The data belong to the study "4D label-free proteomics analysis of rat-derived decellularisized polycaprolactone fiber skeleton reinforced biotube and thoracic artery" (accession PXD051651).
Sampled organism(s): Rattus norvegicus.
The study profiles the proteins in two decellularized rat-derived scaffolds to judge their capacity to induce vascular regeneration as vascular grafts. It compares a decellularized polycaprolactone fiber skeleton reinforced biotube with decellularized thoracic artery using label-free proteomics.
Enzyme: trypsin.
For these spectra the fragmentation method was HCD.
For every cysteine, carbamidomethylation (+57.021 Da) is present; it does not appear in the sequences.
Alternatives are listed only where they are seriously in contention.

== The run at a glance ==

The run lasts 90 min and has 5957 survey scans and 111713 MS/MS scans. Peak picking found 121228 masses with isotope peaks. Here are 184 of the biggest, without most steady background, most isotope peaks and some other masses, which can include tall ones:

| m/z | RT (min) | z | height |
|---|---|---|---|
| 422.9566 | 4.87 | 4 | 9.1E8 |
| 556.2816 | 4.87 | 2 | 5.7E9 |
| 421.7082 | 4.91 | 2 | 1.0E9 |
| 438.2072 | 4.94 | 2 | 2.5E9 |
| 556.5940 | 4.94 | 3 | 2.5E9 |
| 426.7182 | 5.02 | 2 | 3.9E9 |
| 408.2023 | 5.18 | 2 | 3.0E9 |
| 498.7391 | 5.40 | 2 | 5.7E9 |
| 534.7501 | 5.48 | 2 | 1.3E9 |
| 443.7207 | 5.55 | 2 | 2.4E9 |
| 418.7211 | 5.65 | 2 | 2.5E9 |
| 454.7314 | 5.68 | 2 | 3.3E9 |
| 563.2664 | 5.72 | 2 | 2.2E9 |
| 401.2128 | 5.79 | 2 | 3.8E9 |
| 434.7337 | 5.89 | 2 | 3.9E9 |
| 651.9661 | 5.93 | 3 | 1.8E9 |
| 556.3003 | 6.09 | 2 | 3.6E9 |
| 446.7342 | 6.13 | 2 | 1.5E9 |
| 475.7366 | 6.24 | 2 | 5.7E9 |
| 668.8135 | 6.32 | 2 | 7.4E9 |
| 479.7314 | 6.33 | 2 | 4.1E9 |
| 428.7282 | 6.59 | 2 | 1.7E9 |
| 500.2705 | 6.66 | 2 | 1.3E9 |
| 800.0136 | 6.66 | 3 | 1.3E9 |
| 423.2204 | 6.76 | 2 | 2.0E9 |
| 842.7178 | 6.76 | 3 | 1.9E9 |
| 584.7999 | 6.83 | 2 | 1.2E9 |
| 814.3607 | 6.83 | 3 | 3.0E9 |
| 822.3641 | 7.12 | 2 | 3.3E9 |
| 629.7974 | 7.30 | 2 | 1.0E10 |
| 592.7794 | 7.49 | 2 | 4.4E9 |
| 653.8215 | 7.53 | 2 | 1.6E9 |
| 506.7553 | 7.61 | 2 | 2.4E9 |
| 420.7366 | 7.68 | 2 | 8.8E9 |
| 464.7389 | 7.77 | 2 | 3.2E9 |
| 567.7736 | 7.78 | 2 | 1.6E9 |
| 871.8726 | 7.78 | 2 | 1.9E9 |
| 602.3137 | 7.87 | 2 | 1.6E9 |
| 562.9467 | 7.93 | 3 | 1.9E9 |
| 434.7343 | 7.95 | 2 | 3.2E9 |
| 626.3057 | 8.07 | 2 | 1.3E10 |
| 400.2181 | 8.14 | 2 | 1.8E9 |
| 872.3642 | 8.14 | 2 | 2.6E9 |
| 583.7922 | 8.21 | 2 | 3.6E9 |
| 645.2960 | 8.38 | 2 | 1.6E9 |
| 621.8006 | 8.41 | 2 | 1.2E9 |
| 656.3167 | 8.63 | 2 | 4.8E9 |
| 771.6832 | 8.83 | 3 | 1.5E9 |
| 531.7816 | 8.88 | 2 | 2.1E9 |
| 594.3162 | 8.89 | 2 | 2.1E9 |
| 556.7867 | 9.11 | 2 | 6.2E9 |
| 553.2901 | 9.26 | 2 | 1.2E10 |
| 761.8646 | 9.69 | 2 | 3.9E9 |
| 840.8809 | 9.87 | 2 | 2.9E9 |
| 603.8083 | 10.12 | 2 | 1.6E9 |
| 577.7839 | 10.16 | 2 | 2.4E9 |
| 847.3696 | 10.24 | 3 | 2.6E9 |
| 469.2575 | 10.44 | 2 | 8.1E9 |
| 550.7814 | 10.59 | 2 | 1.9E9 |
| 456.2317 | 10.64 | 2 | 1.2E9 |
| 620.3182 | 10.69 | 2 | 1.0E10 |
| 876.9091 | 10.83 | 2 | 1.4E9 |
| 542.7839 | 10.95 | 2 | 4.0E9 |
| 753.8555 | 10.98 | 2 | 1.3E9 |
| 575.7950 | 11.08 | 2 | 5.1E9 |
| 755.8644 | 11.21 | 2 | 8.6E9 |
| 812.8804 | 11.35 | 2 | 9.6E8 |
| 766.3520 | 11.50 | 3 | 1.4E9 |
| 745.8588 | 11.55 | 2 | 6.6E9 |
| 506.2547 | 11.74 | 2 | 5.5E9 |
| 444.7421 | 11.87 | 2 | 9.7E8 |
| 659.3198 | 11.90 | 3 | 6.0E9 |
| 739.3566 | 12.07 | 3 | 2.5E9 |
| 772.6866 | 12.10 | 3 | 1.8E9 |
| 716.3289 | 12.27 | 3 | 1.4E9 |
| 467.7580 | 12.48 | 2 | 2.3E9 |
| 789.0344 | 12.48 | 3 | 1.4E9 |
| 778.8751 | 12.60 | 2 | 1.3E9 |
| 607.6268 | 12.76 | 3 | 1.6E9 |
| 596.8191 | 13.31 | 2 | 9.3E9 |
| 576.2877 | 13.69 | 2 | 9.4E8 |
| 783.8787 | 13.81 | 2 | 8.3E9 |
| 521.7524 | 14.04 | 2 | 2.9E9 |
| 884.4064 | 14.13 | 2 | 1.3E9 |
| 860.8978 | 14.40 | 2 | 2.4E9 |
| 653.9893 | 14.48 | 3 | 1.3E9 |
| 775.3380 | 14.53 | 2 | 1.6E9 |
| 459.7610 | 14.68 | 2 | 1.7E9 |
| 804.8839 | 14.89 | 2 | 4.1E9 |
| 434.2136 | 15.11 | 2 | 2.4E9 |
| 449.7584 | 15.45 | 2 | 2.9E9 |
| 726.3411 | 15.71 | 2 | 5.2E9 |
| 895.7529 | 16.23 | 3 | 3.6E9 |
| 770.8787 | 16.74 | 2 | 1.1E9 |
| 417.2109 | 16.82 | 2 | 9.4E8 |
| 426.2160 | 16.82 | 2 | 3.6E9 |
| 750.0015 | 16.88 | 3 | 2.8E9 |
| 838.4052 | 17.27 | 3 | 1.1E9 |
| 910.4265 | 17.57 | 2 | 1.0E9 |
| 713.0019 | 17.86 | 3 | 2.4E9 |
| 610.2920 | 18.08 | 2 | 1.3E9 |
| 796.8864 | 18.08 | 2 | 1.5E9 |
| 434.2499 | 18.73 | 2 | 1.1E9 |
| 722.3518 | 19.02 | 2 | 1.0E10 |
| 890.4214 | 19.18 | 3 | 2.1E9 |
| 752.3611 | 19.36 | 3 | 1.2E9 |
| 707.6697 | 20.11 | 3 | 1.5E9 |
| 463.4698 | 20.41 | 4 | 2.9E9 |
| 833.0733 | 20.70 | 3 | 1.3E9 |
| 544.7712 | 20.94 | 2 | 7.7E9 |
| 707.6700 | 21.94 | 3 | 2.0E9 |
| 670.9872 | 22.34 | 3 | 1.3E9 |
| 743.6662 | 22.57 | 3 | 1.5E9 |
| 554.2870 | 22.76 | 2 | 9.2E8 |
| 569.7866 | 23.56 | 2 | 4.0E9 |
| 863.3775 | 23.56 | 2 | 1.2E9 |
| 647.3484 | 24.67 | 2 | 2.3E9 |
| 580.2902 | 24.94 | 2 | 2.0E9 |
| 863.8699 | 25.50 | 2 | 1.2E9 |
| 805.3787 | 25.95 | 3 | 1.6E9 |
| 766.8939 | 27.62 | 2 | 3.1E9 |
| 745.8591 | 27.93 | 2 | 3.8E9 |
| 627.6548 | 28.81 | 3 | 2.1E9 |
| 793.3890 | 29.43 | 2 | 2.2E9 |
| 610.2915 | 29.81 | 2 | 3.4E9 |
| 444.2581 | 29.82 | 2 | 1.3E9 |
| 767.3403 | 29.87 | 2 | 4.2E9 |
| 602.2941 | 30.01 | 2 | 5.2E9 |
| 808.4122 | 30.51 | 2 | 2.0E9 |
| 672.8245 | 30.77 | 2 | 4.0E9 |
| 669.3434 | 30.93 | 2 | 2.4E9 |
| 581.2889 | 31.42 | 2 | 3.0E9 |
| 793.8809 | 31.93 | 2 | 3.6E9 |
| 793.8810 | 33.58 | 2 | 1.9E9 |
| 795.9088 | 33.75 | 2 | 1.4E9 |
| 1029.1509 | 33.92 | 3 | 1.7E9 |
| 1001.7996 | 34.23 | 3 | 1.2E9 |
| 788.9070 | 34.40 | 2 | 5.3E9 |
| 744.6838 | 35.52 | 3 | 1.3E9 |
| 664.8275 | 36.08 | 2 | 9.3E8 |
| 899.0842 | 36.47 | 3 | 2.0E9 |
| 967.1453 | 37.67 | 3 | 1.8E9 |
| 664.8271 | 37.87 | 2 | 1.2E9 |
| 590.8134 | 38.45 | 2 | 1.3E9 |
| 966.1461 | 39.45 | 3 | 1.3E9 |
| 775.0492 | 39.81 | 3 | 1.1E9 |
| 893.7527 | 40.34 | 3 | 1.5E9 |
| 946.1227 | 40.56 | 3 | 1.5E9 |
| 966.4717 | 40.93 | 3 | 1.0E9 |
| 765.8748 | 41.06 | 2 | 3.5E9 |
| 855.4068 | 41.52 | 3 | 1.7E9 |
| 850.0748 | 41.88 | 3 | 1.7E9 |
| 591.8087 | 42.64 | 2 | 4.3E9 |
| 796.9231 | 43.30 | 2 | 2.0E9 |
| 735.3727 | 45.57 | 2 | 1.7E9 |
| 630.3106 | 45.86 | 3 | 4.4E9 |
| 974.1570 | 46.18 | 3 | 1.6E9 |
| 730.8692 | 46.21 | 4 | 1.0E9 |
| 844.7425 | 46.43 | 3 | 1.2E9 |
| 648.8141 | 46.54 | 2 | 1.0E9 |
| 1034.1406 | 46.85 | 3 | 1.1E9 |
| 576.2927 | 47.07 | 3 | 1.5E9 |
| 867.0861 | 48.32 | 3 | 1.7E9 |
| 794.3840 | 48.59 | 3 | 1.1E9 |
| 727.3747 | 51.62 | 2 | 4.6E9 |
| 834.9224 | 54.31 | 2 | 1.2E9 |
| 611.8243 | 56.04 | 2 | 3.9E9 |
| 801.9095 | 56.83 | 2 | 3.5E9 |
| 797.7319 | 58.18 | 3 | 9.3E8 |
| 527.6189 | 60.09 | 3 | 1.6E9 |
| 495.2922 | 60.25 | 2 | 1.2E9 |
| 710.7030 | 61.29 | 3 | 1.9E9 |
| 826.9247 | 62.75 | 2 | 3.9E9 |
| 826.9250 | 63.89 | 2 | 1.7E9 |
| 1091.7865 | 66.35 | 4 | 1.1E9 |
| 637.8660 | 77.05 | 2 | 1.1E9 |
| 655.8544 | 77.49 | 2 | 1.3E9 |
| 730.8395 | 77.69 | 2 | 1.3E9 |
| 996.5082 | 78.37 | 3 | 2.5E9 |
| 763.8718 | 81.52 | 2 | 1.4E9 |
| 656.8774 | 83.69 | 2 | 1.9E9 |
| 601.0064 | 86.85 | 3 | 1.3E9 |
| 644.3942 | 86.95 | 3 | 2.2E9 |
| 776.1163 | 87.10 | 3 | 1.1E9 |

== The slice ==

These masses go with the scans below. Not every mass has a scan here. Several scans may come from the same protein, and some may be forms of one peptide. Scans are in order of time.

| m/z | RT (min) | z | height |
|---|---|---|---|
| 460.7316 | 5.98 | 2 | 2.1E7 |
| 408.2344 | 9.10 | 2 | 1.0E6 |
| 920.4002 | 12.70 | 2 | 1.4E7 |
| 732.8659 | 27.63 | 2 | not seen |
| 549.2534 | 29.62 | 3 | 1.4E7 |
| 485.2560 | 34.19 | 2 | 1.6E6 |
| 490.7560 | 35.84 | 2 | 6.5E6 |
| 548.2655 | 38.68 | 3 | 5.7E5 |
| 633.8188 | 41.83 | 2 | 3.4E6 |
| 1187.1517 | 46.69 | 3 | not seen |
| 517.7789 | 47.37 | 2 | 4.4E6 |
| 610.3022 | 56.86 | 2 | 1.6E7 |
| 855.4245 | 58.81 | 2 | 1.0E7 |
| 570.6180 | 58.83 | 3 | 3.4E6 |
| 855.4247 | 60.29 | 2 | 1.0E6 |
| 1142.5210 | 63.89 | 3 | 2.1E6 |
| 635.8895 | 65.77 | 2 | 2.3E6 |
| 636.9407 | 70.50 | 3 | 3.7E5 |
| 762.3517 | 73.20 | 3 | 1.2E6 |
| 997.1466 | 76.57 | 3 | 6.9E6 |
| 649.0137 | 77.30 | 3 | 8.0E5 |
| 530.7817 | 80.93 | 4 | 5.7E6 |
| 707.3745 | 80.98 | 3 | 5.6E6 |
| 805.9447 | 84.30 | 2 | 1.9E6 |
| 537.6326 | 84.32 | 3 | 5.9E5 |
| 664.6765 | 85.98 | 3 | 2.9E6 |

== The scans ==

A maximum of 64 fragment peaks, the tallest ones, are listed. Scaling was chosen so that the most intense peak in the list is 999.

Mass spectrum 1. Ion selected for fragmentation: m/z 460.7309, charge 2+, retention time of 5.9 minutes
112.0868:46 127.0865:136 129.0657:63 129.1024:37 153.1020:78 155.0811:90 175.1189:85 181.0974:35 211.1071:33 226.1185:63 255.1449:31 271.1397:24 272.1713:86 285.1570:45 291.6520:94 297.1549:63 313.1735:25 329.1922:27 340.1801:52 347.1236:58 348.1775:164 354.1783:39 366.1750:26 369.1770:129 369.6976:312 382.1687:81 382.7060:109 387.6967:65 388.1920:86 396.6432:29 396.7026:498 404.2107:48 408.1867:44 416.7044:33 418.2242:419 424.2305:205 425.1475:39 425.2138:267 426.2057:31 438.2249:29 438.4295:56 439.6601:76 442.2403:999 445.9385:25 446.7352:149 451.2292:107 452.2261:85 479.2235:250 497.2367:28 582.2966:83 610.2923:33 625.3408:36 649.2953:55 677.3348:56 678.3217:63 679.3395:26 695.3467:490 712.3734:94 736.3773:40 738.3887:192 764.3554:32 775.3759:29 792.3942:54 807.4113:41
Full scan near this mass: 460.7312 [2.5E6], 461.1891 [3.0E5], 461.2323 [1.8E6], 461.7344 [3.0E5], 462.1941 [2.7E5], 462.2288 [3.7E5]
Likeliest peptide: QPT[Dehydrated]GPEGPR
P(correct): 55%
Other candidates: QPTGPE[Dehydrated]GPR, probability 35%; something unlisted, probability 10%
From: Dipeptidase 3 (Dpep3, Q5U2X4)
Peak annotations for the leading candidate:
ion	m/z
y8++	396.7026
y7	695.3467
y7++	348.1775
y8-NH3++	388.1920
y2	272.1713
y1	175.1189
y8-H2O++	387.6967
b2	226.1185
y7-NH3	678.3217
y7-H2O	677.3348
b7	649.2953
y8	792.3942
imm R-NH3	112.0868
y2-NH3	255.1449
y8-NH3	775.3759
y3	329.1922
b4	366.1750

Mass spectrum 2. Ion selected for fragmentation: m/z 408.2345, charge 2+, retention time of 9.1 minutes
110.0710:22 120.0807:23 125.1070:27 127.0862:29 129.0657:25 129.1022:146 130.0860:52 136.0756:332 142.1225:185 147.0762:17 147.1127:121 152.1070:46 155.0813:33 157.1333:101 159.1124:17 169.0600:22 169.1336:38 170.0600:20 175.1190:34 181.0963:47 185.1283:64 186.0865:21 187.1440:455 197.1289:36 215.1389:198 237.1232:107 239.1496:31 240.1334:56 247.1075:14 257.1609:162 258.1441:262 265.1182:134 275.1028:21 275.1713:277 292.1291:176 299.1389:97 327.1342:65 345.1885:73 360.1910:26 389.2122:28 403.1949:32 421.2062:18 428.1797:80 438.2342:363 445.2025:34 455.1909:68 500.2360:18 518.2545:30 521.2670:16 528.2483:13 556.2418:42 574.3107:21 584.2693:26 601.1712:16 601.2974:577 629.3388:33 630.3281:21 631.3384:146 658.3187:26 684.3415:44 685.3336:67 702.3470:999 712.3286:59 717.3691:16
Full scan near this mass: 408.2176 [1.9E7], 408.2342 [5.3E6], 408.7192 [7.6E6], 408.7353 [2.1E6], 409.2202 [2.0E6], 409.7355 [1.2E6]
Likeliest peptide: IALENQK
P(correct): 95%
From: Syntaxin-4 (Stx4, Q08850)
Peak annotations:
ion	m/z
y2	275.1713
y2-NH3	258.1441
y2-H2O	257.1609
y1-H2O	129.1022
y5	631.3384
y1	147.1127
a2	157.1333
b2	185.1283
y1-NH3	130.0860
y4	518.2545
y3	389.2122

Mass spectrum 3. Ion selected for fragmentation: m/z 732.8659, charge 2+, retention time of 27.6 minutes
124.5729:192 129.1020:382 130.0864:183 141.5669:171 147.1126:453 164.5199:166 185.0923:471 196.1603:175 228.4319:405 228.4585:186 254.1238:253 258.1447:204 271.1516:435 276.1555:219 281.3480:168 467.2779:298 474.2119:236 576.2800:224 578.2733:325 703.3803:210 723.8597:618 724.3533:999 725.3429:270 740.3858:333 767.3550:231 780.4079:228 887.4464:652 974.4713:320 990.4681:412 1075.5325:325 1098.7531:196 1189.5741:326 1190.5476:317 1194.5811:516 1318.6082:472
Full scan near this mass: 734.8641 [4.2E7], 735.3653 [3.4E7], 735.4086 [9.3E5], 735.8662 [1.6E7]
Likeliest peptide: NRPVSWFSTNEK
P(correct): 99%
From: Leukocyte surface antigen CD47 (Cd47, P97829)
Peak annotations:
ion	m/z
parent-NH3++	724.3533
b7	887.4464
parent-H2O++	723.8597
y10	1194.5811
b11	1318.6082
y1	147.1126
b2	271.1516
y1-H2O	129.1020
b6	740.3858
b10	1189.5741
y5	578.2733
b9	1075.5325
b8	974.4713
b4	467.2779
y6	725.3429
b2-NH3	254.1238
y4-NH3	474.2119
y2	276.1555
y2-H2O	258.1447
y1-NH3	130.0864

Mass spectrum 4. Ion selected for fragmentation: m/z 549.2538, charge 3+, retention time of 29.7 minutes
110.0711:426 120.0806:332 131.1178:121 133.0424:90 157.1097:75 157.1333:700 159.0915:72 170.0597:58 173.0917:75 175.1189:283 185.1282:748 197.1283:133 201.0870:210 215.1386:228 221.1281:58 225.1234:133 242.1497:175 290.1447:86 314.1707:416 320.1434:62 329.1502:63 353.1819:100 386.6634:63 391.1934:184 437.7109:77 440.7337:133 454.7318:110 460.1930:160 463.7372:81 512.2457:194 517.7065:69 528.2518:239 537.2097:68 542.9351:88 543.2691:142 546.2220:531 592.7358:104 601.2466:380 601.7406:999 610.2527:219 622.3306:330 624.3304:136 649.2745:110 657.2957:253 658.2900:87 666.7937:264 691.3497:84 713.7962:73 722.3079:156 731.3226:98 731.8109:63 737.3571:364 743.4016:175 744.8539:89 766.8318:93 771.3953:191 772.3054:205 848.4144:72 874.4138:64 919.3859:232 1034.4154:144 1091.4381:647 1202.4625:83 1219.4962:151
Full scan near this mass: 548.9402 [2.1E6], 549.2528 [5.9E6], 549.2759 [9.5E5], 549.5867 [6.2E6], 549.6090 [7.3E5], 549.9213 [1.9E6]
Likeliest peptide: LAELQGDFDEHTDR
P(correct): 99%
From: Isoform 2 of Inhibitor of nuclear factor kappa-B kinase-interacting protein (Ikbip, Q5EAJ6-2) (or a close relative)
Peak annotations:
ion	m/z
y10-NH3++	601.7406
b2	185.1282
a2	157.1333
y9	1091.4381
y9++	546.2220
imm H	110.0711
b3	314.1707
y10-H2O++	601.2466
imm F	120.0806
y1	175.1189
y11++	666.7937
y5	657.2957
y4	528.2518
y7	919.3859
y10++	610.2527
int(AE)	201.0870
y3	391.1934
int(LQ)	242.1497
y7++	460.1930
y12-H2O++	722.3079
y10	1219.4962
y8	1034.4154
y12++	731.3226
y13++	766.8318
y2	290.1447
y10-NH3	1202.4625
y1-H2O	157.1097
int(AE-CO)	173.0917
y8++	517.7065
y5++	329.1502
y6++	386.6634
y5-H2O++	320.1434

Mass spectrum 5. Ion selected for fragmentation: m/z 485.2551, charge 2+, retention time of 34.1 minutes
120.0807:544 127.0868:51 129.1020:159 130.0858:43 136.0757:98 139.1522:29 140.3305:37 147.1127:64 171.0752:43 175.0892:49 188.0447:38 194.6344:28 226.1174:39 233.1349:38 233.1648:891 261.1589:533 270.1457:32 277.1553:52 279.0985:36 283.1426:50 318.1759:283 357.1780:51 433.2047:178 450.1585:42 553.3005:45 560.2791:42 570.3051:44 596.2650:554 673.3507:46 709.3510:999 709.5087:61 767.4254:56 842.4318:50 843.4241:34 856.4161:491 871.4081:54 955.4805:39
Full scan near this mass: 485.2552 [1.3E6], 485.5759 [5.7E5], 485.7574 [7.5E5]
Likeliest peptide: IFIYDGNK
P(correct): 99%
From: Leukocyte surface antigen CD47 (Cd47, P97829)
Peak annotations:
ion	m/z
b6	709.3510
a2	233.1648
y5	596.2650
imm F	120.0807
b2	261.1589
y7	856.4161
y3	318.1759
y4	433.2047
y1-H2O	129.1020
imm Y	136.0757
y1	147.1127
int(IY)	277.1553
y1-NH3	130.0858
int(YDGN)	450.1585
int(YD)	279.0985

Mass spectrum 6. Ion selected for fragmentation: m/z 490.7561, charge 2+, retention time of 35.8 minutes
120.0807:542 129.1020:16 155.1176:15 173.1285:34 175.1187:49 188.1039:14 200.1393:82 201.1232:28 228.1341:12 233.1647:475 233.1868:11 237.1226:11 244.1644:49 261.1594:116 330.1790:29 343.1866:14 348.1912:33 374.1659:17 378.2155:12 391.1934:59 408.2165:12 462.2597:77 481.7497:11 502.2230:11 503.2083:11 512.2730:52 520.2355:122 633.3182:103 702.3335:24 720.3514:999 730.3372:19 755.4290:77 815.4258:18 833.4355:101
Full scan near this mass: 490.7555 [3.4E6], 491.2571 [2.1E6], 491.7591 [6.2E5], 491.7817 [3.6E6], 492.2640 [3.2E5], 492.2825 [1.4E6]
Likeliest peptide: FLSLESER
P(correct): 99%
From: Isoform 2 of Inhibitor of nuclear factor kappa-B kinase-interacting protein (Ikbip, Q5EAJ6-2) (or a close relative)
Peak annotations:
ion	m/z
y6	720.3514
imm F	120.0807
a2	233.1647
y4	520.2355
b2	261.1594
y5	633.3182
y7	833.4355
y3	391.1934
y1	175.1187
int(LS-CO)	173.1285
b3	348.1912
b3-H2O	330.1790
int(LS)	201.1232
y7-H2O	815.4258
y3-NH3	374.1659
y7-H2O++	408.2165
parent-H2O++	481.7497
y4-NH3	503.2083
y4-H2O	502.2230

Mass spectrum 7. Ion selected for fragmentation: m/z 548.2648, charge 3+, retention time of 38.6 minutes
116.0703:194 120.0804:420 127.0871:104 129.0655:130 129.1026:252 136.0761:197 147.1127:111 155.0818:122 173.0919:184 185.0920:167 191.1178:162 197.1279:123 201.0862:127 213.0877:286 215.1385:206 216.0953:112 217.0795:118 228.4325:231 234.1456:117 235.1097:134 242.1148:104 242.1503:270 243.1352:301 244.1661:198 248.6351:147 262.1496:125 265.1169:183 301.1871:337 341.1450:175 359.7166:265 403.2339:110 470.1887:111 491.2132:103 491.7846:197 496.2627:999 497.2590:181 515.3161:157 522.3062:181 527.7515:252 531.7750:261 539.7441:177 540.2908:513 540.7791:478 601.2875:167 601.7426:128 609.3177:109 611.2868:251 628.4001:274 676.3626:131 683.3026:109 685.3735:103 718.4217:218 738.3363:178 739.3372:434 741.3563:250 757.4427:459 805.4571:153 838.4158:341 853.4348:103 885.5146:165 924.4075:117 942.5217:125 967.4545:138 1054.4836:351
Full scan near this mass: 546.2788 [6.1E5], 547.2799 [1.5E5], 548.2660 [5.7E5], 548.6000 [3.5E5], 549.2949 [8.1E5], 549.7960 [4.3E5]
Likeliest peptide: GALEAFSEVQDPHSR
P(correct): 99%
From: Neutrophil cytosol factor 2 (Ncf2, R4I3Z7)
Peak annotations:
ion	m/z
y4	496.2627
y6	739.3372
imm F	120.0804
y9	1054.4836
y7	838.4158
b3	242.1503
y9++	527.7515
y5	611.2868
int(QDP)	341.1450
y10++	601.2875
y4++	248.6351
y8	967.4545
b2	129.0655
y2	262.1496

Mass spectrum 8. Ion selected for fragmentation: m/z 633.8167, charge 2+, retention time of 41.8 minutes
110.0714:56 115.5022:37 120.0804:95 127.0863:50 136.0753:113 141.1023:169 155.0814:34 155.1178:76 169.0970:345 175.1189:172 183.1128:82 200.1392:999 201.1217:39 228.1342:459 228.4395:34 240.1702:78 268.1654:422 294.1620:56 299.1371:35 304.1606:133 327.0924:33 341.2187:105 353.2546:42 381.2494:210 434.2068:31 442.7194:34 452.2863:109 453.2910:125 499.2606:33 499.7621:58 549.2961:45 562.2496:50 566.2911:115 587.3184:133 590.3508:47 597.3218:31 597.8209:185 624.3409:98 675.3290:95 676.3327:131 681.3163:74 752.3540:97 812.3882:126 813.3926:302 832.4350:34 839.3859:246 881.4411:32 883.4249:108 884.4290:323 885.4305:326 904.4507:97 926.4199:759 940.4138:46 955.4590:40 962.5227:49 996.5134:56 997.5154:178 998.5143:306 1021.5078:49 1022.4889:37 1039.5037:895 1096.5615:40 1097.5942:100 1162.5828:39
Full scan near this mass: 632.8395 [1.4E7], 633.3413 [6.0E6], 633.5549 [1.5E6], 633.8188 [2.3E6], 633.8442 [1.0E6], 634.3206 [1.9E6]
Likeliest peptide: NILSSADYVER
P(correct): 99%
From: Syntaxin-4 (Stx4, Q08850)
Peak annotations:
ion	m/z
a2	200.1392
y9	1039.5037
y8	926.4199
b2	228.1342
y7	839.3859
y1	175.1189
y2	304.1606
y4	566.2911
imm Y	136.0753
b3	341.2187
y6	752.3540
int(LS-H2O)	183.1128
y5	681.3163
int(LS)	201.1217
y9-NH3	1022.4889

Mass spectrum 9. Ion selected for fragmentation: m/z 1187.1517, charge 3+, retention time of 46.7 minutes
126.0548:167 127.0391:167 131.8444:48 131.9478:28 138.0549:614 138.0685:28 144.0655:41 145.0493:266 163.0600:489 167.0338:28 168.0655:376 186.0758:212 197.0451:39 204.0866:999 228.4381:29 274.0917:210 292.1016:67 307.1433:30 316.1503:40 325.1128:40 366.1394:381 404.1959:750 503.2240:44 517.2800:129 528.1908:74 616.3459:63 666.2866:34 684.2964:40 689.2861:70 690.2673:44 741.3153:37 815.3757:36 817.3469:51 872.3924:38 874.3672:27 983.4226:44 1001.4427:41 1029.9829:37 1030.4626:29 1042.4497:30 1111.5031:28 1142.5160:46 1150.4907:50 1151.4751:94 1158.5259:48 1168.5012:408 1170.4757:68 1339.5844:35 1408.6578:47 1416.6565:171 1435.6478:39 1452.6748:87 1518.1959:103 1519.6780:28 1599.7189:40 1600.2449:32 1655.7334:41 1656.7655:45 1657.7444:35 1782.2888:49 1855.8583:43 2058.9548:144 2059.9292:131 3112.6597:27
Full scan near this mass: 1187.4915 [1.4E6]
Likeliest peptide: no reliable match

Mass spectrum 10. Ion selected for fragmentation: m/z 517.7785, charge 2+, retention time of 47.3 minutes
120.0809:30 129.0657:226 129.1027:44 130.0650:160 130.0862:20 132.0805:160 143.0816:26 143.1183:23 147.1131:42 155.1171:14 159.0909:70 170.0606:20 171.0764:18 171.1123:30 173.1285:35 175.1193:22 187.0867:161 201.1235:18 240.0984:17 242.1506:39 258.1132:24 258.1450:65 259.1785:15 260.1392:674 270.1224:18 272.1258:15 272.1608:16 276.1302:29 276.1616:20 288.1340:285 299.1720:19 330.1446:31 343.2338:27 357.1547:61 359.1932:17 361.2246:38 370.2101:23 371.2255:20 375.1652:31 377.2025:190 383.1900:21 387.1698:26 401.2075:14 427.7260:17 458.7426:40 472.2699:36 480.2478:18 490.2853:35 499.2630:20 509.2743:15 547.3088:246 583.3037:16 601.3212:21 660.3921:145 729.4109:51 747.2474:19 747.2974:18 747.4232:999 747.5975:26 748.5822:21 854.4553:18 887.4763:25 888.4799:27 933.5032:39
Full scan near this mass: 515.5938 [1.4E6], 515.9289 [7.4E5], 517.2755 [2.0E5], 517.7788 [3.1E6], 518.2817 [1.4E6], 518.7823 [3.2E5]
Likeliest peptide: TWSIGITEK
P(correct): 99%
From: Isoform 2 of Inhibitor of nuclear factor kappa-B kinase-interacting protein (Ikbip, Q5EAJ6-2) (or a close relative)
Peak annotations:
ion	m/z
y7	747.4232
a2	260.1392
b2	288.1340
y5	547.3088
y3	377.2025
y6	660.3921
imm W	159.0909
y2-H2O	258.1450
b3-H2O	357.1547
y7-H2O	729.4109
y1-H2O	129.1027
y1	147.1131
y8-NH3++	458.7426
y8	933.5032
y4	490.2853
int(SI-CO)	173.1285
b3	375.1652
int(IG)	171.1123
int(IG-CO)	143.1183
y1-NH3	130.0862
int(SIGI)	371.2255
b2-H2O	270.1224
int(SI)	201.1235
y3-H2O	359.1932
int(GIT)	272.1608

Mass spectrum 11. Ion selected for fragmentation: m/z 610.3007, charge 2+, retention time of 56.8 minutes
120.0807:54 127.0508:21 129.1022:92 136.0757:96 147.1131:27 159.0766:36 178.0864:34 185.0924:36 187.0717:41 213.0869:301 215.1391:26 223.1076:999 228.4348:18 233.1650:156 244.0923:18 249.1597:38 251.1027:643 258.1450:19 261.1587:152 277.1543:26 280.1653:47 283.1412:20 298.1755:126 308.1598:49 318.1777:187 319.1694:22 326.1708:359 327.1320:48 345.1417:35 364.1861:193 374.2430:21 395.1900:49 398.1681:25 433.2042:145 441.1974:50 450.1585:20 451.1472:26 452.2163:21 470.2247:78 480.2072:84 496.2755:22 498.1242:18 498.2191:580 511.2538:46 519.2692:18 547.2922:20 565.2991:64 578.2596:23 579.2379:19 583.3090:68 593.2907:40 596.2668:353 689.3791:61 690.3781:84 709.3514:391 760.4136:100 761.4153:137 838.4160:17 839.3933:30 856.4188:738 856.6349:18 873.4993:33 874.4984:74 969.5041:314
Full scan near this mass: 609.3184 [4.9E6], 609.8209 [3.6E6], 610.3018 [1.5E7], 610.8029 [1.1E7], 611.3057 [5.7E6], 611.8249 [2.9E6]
Against scan 5, this peptide measures about 250.09 Da heavier. Recurring here: scan 5's y1, y3, y4, y5 and y7. Moved by the same mass: scan 5's b2 to 511.2538 (b4 here).
Likeliest peptide: SYIFIYDGNK
P(correct): 99%
From: Leukocyte surface antigen CD47 (Cd47, P97829)
Peak annotations:
ion	m/z
a2	223.1076
y7	856.4188
b2	251.1027
y6	709.3514
y5	596.2668
y8	969.5041
b3	364.1861
y3	318.1777
y2	261.1587
y4	433.2042
imm Y	136.0757
y1-H2O	129.1022
imm F	120.0807
b4	511.2538
int(YI-CO)	249.1597
y7-NH3	839.3933
y1	147.1131
int(YI)	277.1543
y5-H2O	578.2596
int(IFI)	374.2430
int(YDGN)	450.1585
y5-NH3	579.2379
y7-H2O	838.4160

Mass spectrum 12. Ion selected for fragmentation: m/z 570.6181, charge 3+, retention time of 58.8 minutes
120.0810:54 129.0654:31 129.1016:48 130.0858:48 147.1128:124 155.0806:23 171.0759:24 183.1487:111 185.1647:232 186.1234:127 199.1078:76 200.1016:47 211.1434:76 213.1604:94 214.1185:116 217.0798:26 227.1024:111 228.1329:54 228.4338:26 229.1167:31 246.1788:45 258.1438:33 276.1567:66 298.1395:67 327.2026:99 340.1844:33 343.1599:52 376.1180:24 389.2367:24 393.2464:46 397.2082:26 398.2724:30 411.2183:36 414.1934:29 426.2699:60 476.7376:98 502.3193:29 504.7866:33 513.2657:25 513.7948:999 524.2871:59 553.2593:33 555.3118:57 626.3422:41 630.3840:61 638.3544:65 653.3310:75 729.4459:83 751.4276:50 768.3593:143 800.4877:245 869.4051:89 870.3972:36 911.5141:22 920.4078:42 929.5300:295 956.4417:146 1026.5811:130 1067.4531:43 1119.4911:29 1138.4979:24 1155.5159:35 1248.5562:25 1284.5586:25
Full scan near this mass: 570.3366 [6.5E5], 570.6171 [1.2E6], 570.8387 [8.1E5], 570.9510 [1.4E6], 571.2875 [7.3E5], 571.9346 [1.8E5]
Likeliest peptide: VLNVEAQSTDEMFVK
P(correct): 99%
From: Leukocyte surface antigen CD47 (Cd47, P97829)
Peak annotations:
ion	m/z
a2	185.1647
y8	956.4417
y6	768.3593
y1	147.1128
b3	327.2026
b2	213.1604
y7	869.4051
y5	653.3310
b4	426.2699
y4	524.2871
b5	555.3118
imm F	120.0810
int(NVE)	343.1599
y1-H2O	129.1016
y1-NH3	130.0858
y3	393.2464
y2	246.1788
y9-NH3	1067.4531
b6	626.3422
y10	1155.5159
a4	398.2724
y11	1284.5586
int(DEM)	376.1180
y10-NH3	1138.4979
Likely co-fragmented peptide: LPEAVQLIEK, 2+, precursor 570.34. Ions: b2 211.1434, y2 276.1567, b3 340.1844, y3 389.2367, y4 502.3193, y5 630.3840, y6 729.4459, b7 751.4276, y7 800.4877, y8 929.5300, y9 1026.5811

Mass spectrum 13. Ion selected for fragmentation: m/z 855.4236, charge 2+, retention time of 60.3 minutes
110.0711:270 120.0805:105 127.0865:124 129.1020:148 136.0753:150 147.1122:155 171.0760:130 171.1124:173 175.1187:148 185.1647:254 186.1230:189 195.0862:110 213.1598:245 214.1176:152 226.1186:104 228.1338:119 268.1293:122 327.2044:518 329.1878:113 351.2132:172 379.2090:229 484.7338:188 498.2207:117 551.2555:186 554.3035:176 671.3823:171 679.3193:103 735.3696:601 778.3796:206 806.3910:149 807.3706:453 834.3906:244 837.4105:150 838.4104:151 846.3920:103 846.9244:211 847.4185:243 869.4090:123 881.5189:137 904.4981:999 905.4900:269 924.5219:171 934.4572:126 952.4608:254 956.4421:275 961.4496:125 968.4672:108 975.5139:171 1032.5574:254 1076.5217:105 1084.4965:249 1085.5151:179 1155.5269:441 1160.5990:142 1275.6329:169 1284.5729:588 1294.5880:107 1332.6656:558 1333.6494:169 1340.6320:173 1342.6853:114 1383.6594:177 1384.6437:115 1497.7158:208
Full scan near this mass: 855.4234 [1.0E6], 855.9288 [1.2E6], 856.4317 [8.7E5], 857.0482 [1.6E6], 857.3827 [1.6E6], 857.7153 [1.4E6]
Same neutral mass as scan 12, in a different charge state, but 2 min later. The peaks in common include scan 12's b2, b3, y1, y7, y8, y10 and y11.
Likeliest peptide: VLNVEAQSTDEMFVK
P(correct): 99%
From: Leukocyte surface antigen CD47 (Cd47, P97829)
Peak annotations:
ion	m/z
y11	1284.5729
b3	327.2044
y10	1155.5269
y8	956.4421
a2	185.1647
y9	1084.4965
b2	213.1598
parent-NH3++ isotope	847.4185
parent-NH3++	846.9244
y13	1497.7158
y12	1383.6594
y1	147.1122
y1-H2O	129.1020
y7	869.4090
imm F	120.0805

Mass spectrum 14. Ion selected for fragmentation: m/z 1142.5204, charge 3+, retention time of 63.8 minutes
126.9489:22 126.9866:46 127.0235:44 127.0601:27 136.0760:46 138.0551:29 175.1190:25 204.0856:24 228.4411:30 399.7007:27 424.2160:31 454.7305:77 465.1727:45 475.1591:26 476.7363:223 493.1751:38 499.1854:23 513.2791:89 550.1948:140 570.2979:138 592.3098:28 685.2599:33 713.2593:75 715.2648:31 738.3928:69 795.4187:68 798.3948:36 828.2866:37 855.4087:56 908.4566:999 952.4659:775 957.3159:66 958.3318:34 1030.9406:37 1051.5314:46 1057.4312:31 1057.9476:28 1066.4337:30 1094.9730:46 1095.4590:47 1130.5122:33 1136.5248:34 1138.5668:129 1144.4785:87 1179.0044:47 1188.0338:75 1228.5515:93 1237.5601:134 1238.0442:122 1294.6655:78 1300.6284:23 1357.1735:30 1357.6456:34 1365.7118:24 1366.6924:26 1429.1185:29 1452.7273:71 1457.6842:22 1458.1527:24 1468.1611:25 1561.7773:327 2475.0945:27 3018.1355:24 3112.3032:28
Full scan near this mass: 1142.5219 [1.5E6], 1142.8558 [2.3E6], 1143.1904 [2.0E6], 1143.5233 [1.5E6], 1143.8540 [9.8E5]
Likeliest peptide: no reliable match

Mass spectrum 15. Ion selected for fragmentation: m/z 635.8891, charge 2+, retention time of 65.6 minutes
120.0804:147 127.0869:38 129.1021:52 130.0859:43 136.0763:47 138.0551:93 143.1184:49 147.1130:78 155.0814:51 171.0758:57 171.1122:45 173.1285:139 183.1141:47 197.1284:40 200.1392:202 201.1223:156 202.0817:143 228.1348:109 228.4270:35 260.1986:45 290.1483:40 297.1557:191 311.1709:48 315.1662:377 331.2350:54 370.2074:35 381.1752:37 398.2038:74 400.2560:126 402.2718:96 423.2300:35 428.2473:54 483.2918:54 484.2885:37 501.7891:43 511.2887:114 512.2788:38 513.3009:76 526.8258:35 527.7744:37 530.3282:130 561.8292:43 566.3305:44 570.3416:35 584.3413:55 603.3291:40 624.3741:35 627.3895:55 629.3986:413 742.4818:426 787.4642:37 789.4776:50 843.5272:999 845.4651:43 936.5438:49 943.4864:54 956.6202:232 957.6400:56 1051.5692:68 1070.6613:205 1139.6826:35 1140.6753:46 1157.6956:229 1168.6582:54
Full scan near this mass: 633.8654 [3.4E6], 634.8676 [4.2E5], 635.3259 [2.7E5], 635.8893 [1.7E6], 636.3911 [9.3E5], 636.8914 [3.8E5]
Likeliest peptide: ISNLTIVQAAIK
P(correct): 99%
From: Isoform 2 of Inhibitor of nuclear factor kappa-B kinase-interacting protein (Ikbip, Q5EAJ6-2)
Peak annotations:
ion	m/z
y8	843.5272
y7	742.4818
y6	629.3986
b3	315.1662
y9	956.6202
y11	1157.6956
y10	1070.6613
int(NL-CO)	200.1392
b3-H2O	297.1557
b2	201.1223
int(SN)	202.0817
a2	173.1285
y5	530.3282
a4	400.2560
b5-H2O	511.2887
int(NL)	228.1348
y4	402.2718
y1	147.1130
y5-NH3	513.3009
b4	428.2473
y3	331.2350
y1-H2O	129.1021
b2-H2O	183.1141
y11-NH3	1140.6753
y2	260.1986
y1-NH3	130.0859
b5-NH3	512.2788
y11-H2O	1139.6826
b6-H2O	624.3741
y10-H2O++	526.8258
y11-H2O++	570.3416
int(VQAA)	370.2074

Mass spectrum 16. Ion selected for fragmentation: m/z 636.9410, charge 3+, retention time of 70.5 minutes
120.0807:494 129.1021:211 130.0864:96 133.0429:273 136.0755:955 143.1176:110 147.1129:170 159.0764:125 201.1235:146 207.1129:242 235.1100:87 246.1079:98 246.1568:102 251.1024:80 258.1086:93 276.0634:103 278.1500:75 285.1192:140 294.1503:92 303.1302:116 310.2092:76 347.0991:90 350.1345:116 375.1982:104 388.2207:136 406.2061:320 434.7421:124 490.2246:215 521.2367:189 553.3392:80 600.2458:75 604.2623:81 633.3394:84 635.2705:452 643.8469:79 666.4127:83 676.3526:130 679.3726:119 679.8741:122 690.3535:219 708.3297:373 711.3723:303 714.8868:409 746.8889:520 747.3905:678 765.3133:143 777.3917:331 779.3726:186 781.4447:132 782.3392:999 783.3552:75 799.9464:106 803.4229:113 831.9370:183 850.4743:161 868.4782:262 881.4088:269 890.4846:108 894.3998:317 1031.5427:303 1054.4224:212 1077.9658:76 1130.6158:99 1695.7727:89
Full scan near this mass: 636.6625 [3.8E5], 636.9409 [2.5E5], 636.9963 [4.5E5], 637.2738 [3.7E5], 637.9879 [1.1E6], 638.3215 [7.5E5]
Likeliest peptide: AYDAASYLCDAAFDEAR
P(correct): 99%
From: Solute carrier family 25 member 3 (Tmpo, A0A8I6AFR4)
Peak annotations:
ion	m/z
imm Y	136.0755
imm F	120.0807
y6	708.3297
y8	894.3998
imm C(cam)	133.0429
a2	207.1129
y4	490.2246
y9	1054.4224
y7	779.3726
b3	350.1345
y3	375.1982
y2	246.1568
int(DAA)	258.1086
int(CDA)	347.0991
b2	235.1100

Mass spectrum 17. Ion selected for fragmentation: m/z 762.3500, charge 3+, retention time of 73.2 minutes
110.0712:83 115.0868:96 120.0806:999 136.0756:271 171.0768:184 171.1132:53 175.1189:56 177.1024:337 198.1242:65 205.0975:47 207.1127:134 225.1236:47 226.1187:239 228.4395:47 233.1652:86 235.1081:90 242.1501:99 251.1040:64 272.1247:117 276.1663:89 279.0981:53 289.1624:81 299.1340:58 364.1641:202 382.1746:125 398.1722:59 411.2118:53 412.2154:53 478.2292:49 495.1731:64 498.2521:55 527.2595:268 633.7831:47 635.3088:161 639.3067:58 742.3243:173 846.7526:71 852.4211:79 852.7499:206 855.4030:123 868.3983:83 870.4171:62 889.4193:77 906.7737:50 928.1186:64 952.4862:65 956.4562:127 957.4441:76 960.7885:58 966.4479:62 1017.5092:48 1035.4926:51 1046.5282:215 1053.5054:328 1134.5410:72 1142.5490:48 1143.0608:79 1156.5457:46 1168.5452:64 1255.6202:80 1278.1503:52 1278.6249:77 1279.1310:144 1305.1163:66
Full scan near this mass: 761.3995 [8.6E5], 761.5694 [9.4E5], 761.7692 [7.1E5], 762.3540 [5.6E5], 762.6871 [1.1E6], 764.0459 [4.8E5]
Likeliest peptide: unassigned

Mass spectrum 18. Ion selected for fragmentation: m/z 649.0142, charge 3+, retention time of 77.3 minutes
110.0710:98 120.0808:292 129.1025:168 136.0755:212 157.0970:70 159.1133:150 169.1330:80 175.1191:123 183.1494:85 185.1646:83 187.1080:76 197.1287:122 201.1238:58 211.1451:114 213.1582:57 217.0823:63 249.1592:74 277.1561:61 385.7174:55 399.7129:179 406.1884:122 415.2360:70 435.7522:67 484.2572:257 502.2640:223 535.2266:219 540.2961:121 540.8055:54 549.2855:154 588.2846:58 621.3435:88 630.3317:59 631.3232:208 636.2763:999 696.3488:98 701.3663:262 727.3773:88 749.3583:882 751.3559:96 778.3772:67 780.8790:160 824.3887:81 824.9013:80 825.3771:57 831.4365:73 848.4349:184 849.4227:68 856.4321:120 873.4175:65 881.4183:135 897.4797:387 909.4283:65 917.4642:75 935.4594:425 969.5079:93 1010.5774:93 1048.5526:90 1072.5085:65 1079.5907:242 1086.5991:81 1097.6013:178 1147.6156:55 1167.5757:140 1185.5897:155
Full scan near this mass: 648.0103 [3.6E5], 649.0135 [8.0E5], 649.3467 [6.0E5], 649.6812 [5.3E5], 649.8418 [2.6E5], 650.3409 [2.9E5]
Likeliest peptide: LKECVAPVLSVLTECAR
P(correct): 99%
From: Chaperone Ric-8A (Ric8a, Q80ZG1)
Peak annotations:
ion	m/z
y5	636.2763
y6	749.3583
y8	935.4594
b8	897.4797
b6	701.3663
b10-H2O	1079.5907
y4	535.2266
y7	848.4349
b7++	399.7129
b10	1097.6013
int(SV-CO)	159.1133
y1	175.1191
int(PV)	197.1287
y3	406.1884
b10-H2O++	540.2961
b9	1010.5774
y9	1048.5526
int(VL-CO)	185.1646
int(PV-CO)	169.1330
int(SV)	187.1080
y8-H2O	917.4642
b5	630.3317
int(LS)	201.1238
int(VL)	213.1582
y10	1147.6156

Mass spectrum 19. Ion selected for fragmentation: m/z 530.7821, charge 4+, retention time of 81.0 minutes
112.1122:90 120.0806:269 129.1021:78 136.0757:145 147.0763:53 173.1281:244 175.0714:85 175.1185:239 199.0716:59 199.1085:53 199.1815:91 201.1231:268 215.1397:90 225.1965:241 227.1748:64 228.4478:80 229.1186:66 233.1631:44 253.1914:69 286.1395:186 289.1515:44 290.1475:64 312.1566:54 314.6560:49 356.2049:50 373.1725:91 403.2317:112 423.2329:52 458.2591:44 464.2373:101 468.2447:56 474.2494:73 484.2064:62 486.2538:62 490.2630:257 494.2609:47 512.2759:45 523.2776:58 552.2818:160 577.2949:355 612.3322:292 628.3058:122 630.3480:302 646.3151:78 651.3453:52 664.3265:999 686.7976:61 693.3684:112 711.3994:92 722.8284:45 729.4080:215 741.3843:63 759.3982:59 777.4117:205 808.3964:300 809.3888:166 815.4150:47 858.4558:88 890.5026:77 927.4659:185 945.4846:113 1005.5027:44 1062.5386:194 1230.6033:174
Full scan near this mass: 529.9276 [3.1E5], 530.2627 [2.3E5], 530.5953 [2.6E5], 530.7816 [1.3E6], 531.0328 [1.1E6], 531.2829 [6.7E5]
Likeliest peptide: KVETATVESIGDLLSSSIDR
P(correct): 99%
From: Isoform 2 of Inhibitor of nuclear factor kappa-B kinase-interacting protein (Ikbip, Q5EAJ6-2) (or a close relative)
Peak annotations:
ion	m/z
y6	664.3265
y5	577.2949
b6	630.3480
b6-H2O	612.3322
int(TV)	201.1231
y4	490.2630
int(TV-CO)	173.1281
y1	175.1185
b7	729.4080
y7	777.4117
y10	1062.5386
int(IGD)	286.1395
b9-H2O	927.4659
b12	1230.6033
b9	945.4846
y3	403.2317
b9-H2O++	464.2373
b7-H2O	711.3994
int(SIGD)	373.1725
int(LL-CO)	199.1815
b8	858.4558
int(SS)	175.0714
y6-H2O	646.3151
y8	890.5026
int(VE)	229.1186
int(LL)	227.1748
y2	290.1475
y7-H2O	759.3982
int(SS-CO)	147.0763
b7-H2O++	356.2049
y9-H2O++	494.2609
b5-NH3	512.2759
b4	458.2591
y9	1005.5027
y5++	289.1515

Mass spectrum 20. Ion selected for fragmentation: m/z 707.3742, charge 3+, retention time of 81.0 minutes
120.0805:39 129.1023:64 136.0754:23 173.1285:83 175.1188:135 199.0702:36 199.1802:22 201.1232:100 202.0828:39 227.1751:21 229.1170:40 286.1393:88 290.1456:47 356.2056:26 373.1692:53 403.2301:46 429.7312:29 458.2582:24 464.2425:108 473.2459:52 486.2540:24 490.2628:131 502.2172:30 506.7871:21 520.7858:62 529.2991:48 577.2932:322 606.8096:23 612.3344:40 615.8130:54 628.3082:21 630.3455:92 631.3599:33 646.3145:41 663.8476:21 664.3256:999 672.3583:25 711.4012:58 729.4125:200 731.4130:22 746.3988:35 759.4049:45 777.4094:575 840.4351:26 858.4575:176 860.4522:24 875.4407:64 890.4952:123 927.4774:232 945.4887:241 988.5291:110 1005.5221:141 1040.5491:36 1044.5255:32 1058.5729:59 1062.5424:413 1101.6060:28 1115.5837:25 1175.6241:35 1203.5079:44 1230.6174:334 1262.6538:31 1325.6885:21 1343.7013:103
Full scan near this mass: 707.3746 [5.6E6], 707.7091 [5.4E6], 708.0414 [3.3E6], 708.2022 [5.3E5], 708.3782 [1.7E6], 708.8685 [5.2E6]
Same neutral mass as scan 19, at another charge and at about the same time. Recurring here: that scan's y3, y4, y5, y6, y7, y8, y9 and y10.
Likeliest peptide: KVETATVESIGDLLSSSIDR
P(correct): 99%
From: Isoform 2 of Inhibitor of nuclear factor kappa-B kinase-interacting protein (Ikbip, Q5EAJ6-2) (or a close relative)
Peak annotations:
ion	m/z
y6	664.3256
y7	777.4094
y10	1062.5424
b12	1230.6174
y5	577.2932
b9	945.4887
b9-H2O	927.4774
b7	729.4125
b8	858.4575
y9	1005.5221
y1	175.1188
y4	490.2628
y8	890.4952
b9-H2O++	464.2425
b13	1343.7013
int(TV)	201.1232
b6	630.3455
int(IGD)	286.1393
int(TV-CO)	173.1285
b10-H2O++	520.7858
b10	1058.5729
b7-H2O	711.4012
b12++	615.8130
int(SIGD)	373.1692
b9++	473.2459
b5	529.2991
y2	290.1456
y3	403.2301
y7-H2O	759.4049
y6-H2O	646.3145
int(VE)	229.1170
b6-H2O	612.3344
y11	1175.6241
y10-H2O	1044.5255
y12	1262.6538
b8++	429.7312
b7-H2O++	356.2056
b11	1115.5837
b13++	672.3583
b4	458.2582
b12-H2O++	606.8096
int(LL-CO)	199.1802
b13-H2O	1325.6885
b13-NH3++	663.8476
int(LL)	227.1751

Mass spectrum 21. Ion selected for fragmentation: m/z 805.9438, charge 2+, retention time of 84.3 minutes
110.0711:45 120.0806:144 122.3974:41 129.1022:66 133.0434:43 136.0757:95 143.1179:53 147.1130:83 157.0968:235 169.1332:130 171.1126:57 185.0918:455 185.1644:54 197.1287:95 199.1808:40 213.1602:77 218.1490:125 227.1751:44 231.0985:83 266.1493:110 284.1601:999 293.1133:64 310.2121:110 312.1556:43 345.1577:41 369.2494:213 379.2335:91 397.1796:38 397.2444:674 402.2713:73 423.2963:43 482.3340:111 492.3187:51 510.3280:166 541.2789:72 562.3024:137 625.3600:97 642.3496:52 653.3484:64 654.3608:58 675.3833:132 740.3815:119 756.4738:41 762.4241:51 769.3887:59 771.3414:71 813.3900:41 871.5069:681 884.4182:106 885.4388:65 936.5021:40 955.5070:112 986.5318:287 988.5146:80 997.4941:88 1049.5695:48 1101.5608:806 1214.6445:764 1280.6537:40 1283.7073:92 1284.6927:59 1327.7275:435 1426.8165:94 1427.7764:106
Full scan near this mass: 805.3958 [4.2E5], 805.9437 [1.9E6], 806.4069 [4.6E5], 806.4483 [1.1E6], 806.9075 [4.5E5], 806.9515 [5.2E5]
Likeliest peptide: SPVLLDDPVLCAIAK
P(correct): 99%
From: 3-alpha-hydroxysteroid dehydrogenase (Akr1c9, P23457)
Peak annotations:
ion	m/z
b3	284.1601
y10	1101.5608
y11	1214.6445
y8	871.5069
b4	397.2444
b2	185.0918
y12	1327.7275
y9	986.5318
a2	157.0968
a4	369.2494
b5	510.3280
y5	562.3024
y6	675.3833
int(PV-CO)	169.1332
y2	218.1490
b7	740.3815
a5	482.3340
int(PVL)	310.2121
b3-H2O	266.1493
b6	625.3600
int(PV)	197.1287
b4-H2O	379.2335
y1	147.1130
int(VL)	213.1602
y4	402.2713
int(PVLCA)	541.2789
y1-H2O	129.1022
int(PVLLDD)	653.3484
int(PVLCAI)	654.3608
int(VL-CO)	185.1644
y14++	762.4241
b5-H2O	492.3187
int(LL)	227.1751
imm C(cam)	133.0434
int(DPV)	312.1556
int(PVLL)	423.2963
int(LCA)	345.1577
b9	936.5021
b12	1280.6537
int(LL-CO)	199.1808

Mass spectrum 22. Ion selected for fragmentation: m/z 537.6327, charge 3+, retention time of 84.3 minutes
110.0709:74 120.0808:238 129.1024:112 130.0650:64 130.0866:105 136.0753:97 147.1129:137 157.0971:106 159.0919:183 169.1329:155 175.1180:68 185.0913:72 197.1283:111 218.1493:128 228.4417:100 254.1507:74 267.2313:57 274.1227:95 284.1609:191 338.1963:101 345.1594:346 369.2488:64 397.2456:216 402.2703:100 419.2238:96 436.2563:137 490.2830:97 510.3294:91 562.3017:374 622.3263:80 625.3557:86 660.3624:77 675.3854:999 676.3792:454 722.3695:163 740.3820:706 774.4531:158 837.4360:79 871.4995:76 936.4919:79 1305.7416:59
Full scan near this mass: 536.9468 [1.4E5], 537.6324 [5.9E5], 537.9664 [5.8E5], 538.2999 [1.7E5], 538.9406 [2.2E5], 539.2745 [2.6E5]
Same neutral mass as scan 21, in a different charge state and at about the same time. Recurring here: that scan's b6, b7, y1, y2, y4, y5, y6 and y8.
Likeliest peptide: SPVLLDDPVLCAIAK
P(correct): 99%
From: 3-alpha-hydroxysteroid dehydrogenase (Akr1c9, P23457)
Peak annotations:
ion	m/z
y6	675.3854
b7	740.3820
y5	562.3017
int(LCA)	345.1594
b4	397.2456
b3	284.1609
b7-H2O	722.3695
y7	774.4531
int(PV-CO)	169.1329
y8++	436.2563
y1	147.1129
y2	218.1493
y1-H2O	129.1024
int(PV)	197.1283
a2	157.0971
y1-NH3	130.0866
y6++	338.1963
y4	402.2703
int(LC)	274.1227
b5	510.3294
b6	625.3557
b8	837.4360
y8	871.4995
b2	185.0913
a4	369.2488

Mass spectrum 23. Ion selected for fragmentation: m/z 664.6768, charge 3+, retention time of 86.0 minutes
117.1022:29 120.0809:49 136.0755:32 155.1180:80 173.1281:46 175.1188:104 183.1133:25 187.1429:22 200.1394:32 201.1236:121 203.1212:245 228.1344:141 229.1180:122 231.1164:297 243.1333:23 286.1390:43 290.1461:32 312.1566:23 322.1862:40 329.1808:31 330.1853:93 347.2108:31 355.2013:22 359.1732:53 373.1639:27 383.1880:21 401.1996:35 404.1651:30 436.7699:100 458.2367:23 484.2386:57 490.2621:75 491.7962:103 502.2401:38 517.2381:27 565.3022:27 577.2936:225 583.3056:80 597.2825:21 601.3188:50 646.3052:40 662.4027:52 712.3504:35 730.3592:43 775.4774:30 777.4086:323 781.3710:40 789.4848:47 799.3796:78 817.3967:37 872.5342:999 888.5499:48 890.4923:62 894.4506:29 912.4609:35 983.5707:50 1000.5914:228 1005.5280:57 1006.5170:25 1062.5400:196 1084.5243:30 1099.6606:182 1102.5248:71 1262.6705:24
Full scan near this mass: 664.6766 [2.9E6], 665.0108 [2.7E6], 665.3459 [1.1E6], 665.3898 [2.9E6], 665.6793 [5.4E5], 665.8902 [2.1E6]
Against scan 19, this peptide measures about 128.09 Da lighter. Shared peaks include that scan's y1, y2, y4, y5, y7, y8 and y10. Shifted by that mass: that scan's b7 to 601.3188 (b6 here), b8 to 730.3592 (b7 here), b9 to 817.3967 (b8 here), b12 to 1102.5248 (b11 here).
Likeliest peptide: VETATVESIGDLLSSSIDR
P(correct): 99%
From: Isoform 2 of Inhibitor of nuclear factor kappa-B kinase-interacting protein (Ikbip, Q5EAJ6-2) (or a close relative)
Peak annotations:
ion	m/z
y7	777.4086
y5	577.2936
y10	1062.5400
b2	229.1180
a2	201.1236
y1	175.1188
b6-H2O	583.3056
b8-H2O	799.3796
y4	490.2621
b11	1102.5248
y8	890.4923
y9	1005.5280
b5-H2O	484.2386
b6	601.3188
int(IGD)	286.1390
b7	730.3592
b8	817.3967
b7-H2O	712.3504
b9-H2O	912.4609
b4	401.1996
y2	290.1461
b11-H2O	1084.5243
b3-H2O	312.1566
b4-H2O	383.1880
Likely co-fragmented peptide: VMVQPINLIFR, 2+, precursor 665.39. Ions: b2 231.1164, y2 322.1862, b3 330.1853, y5 662.4027, y6 775.4774, y7 872.5342, y8 1000.5914, y9 1099.6606

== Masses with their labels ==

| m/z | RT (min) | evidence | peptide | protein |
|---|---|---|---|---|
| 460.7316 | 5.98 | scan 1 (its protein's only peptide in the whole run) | QPT[Dehydrated]GPEGPR (site uncertain) | Dpep3 (rests on one peptide) |
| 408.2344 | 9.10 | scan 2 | IALENQK | Stx4 |
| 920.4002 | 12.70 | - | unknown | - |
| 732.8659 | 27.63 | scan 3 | NRPVSWFSTNEK | Cd47 |
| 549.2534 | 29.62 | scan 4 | LAELQGDFDEHTDR | Ikbip (or a close relative) |
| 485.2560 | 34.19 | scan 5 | IFIYDGNK | Cd47 |
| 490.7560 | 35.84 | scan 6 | FLSLESER | Ikbip (or a close relative) |
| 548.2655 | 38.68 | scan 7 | GALEAFSEVQDPHSR | Ncf2 |
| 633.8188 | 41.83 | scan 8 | NILSSADYVER | Stx4 |
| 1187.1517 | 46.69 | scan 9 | unknown | - |
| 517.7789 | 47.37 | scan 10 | TWSIGITEK | Ikbip (or a close relative) |
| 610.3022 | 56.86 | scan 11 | SYIFIYDGNK | Cd47 |
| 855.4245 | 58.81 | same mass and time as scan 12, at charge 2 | VLNVEAQSTDEMFVK | Cd47 |
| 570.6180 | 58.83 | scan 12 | VLNVEAQSTDEMFVK | Cd47 |
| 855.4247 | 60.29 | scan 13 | VLNVEAQSTDEMFVK | Cd47 |
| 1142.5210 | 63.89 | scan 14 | unknown | - |
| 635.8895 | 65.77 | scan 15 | ISNLTIVQAAIK | Ikbip |
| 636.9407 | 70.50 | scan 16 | AYDAASYLCDAAFDEAR | Tmpo |
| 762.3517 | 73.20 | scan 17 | unknown | - |
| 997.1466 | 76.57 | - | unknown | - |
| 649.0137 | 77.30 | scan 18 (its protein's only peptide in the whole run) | LKECVAPVLSVLTECAR | Ric8a (rests on one peptide) |
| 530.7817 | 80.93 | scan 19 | KVETATVESIGDLLSSSIDR | Ikbip (or a close relative) |
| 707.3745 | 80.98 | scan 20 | KVETATVESIGDLLSSSIDR | Ikbip (or a close relative) |
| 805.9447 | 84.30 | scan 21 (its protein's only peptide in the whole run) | SPVLLDDPVLCAIAK | Akr1c9 (rests on one peptide) |
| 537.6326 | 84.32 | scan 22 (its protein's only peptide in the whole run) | SPVLLDDPVLCAIAK | Akr1c9 (rests on one peptide) |
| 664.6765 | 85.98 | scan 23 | VETATVESIGDLLSSSIDR | Ikbip (or a close relative) |

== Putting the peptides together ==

- Scans 2 and 8: 2 peptides of Syntaxin-4 (Stx4, Q08850). These scans cover residues 244-254 and 261-267 of its 298 residues.
- Scans 3, 5, 11, 12 and 13: 4 peptides of Leukocyte surface antigen CD47 (Cd47, P97829). These scans cover residues 43-57, 63-72 and 129-140 of its 303 residues.
- Scans 4, 6, 10, 15, 19, 20 and 23: 6 peptides of Isoform 2 of Inhibitor of nuclear factor kappa-B kinase-interacting protein (Ikbip, Q5EAJ6-2). These scans cover residues 128-136, 202-221, 243-264 and 323-334 of its 345 residues. 5 of the peptides could also come from a close relative.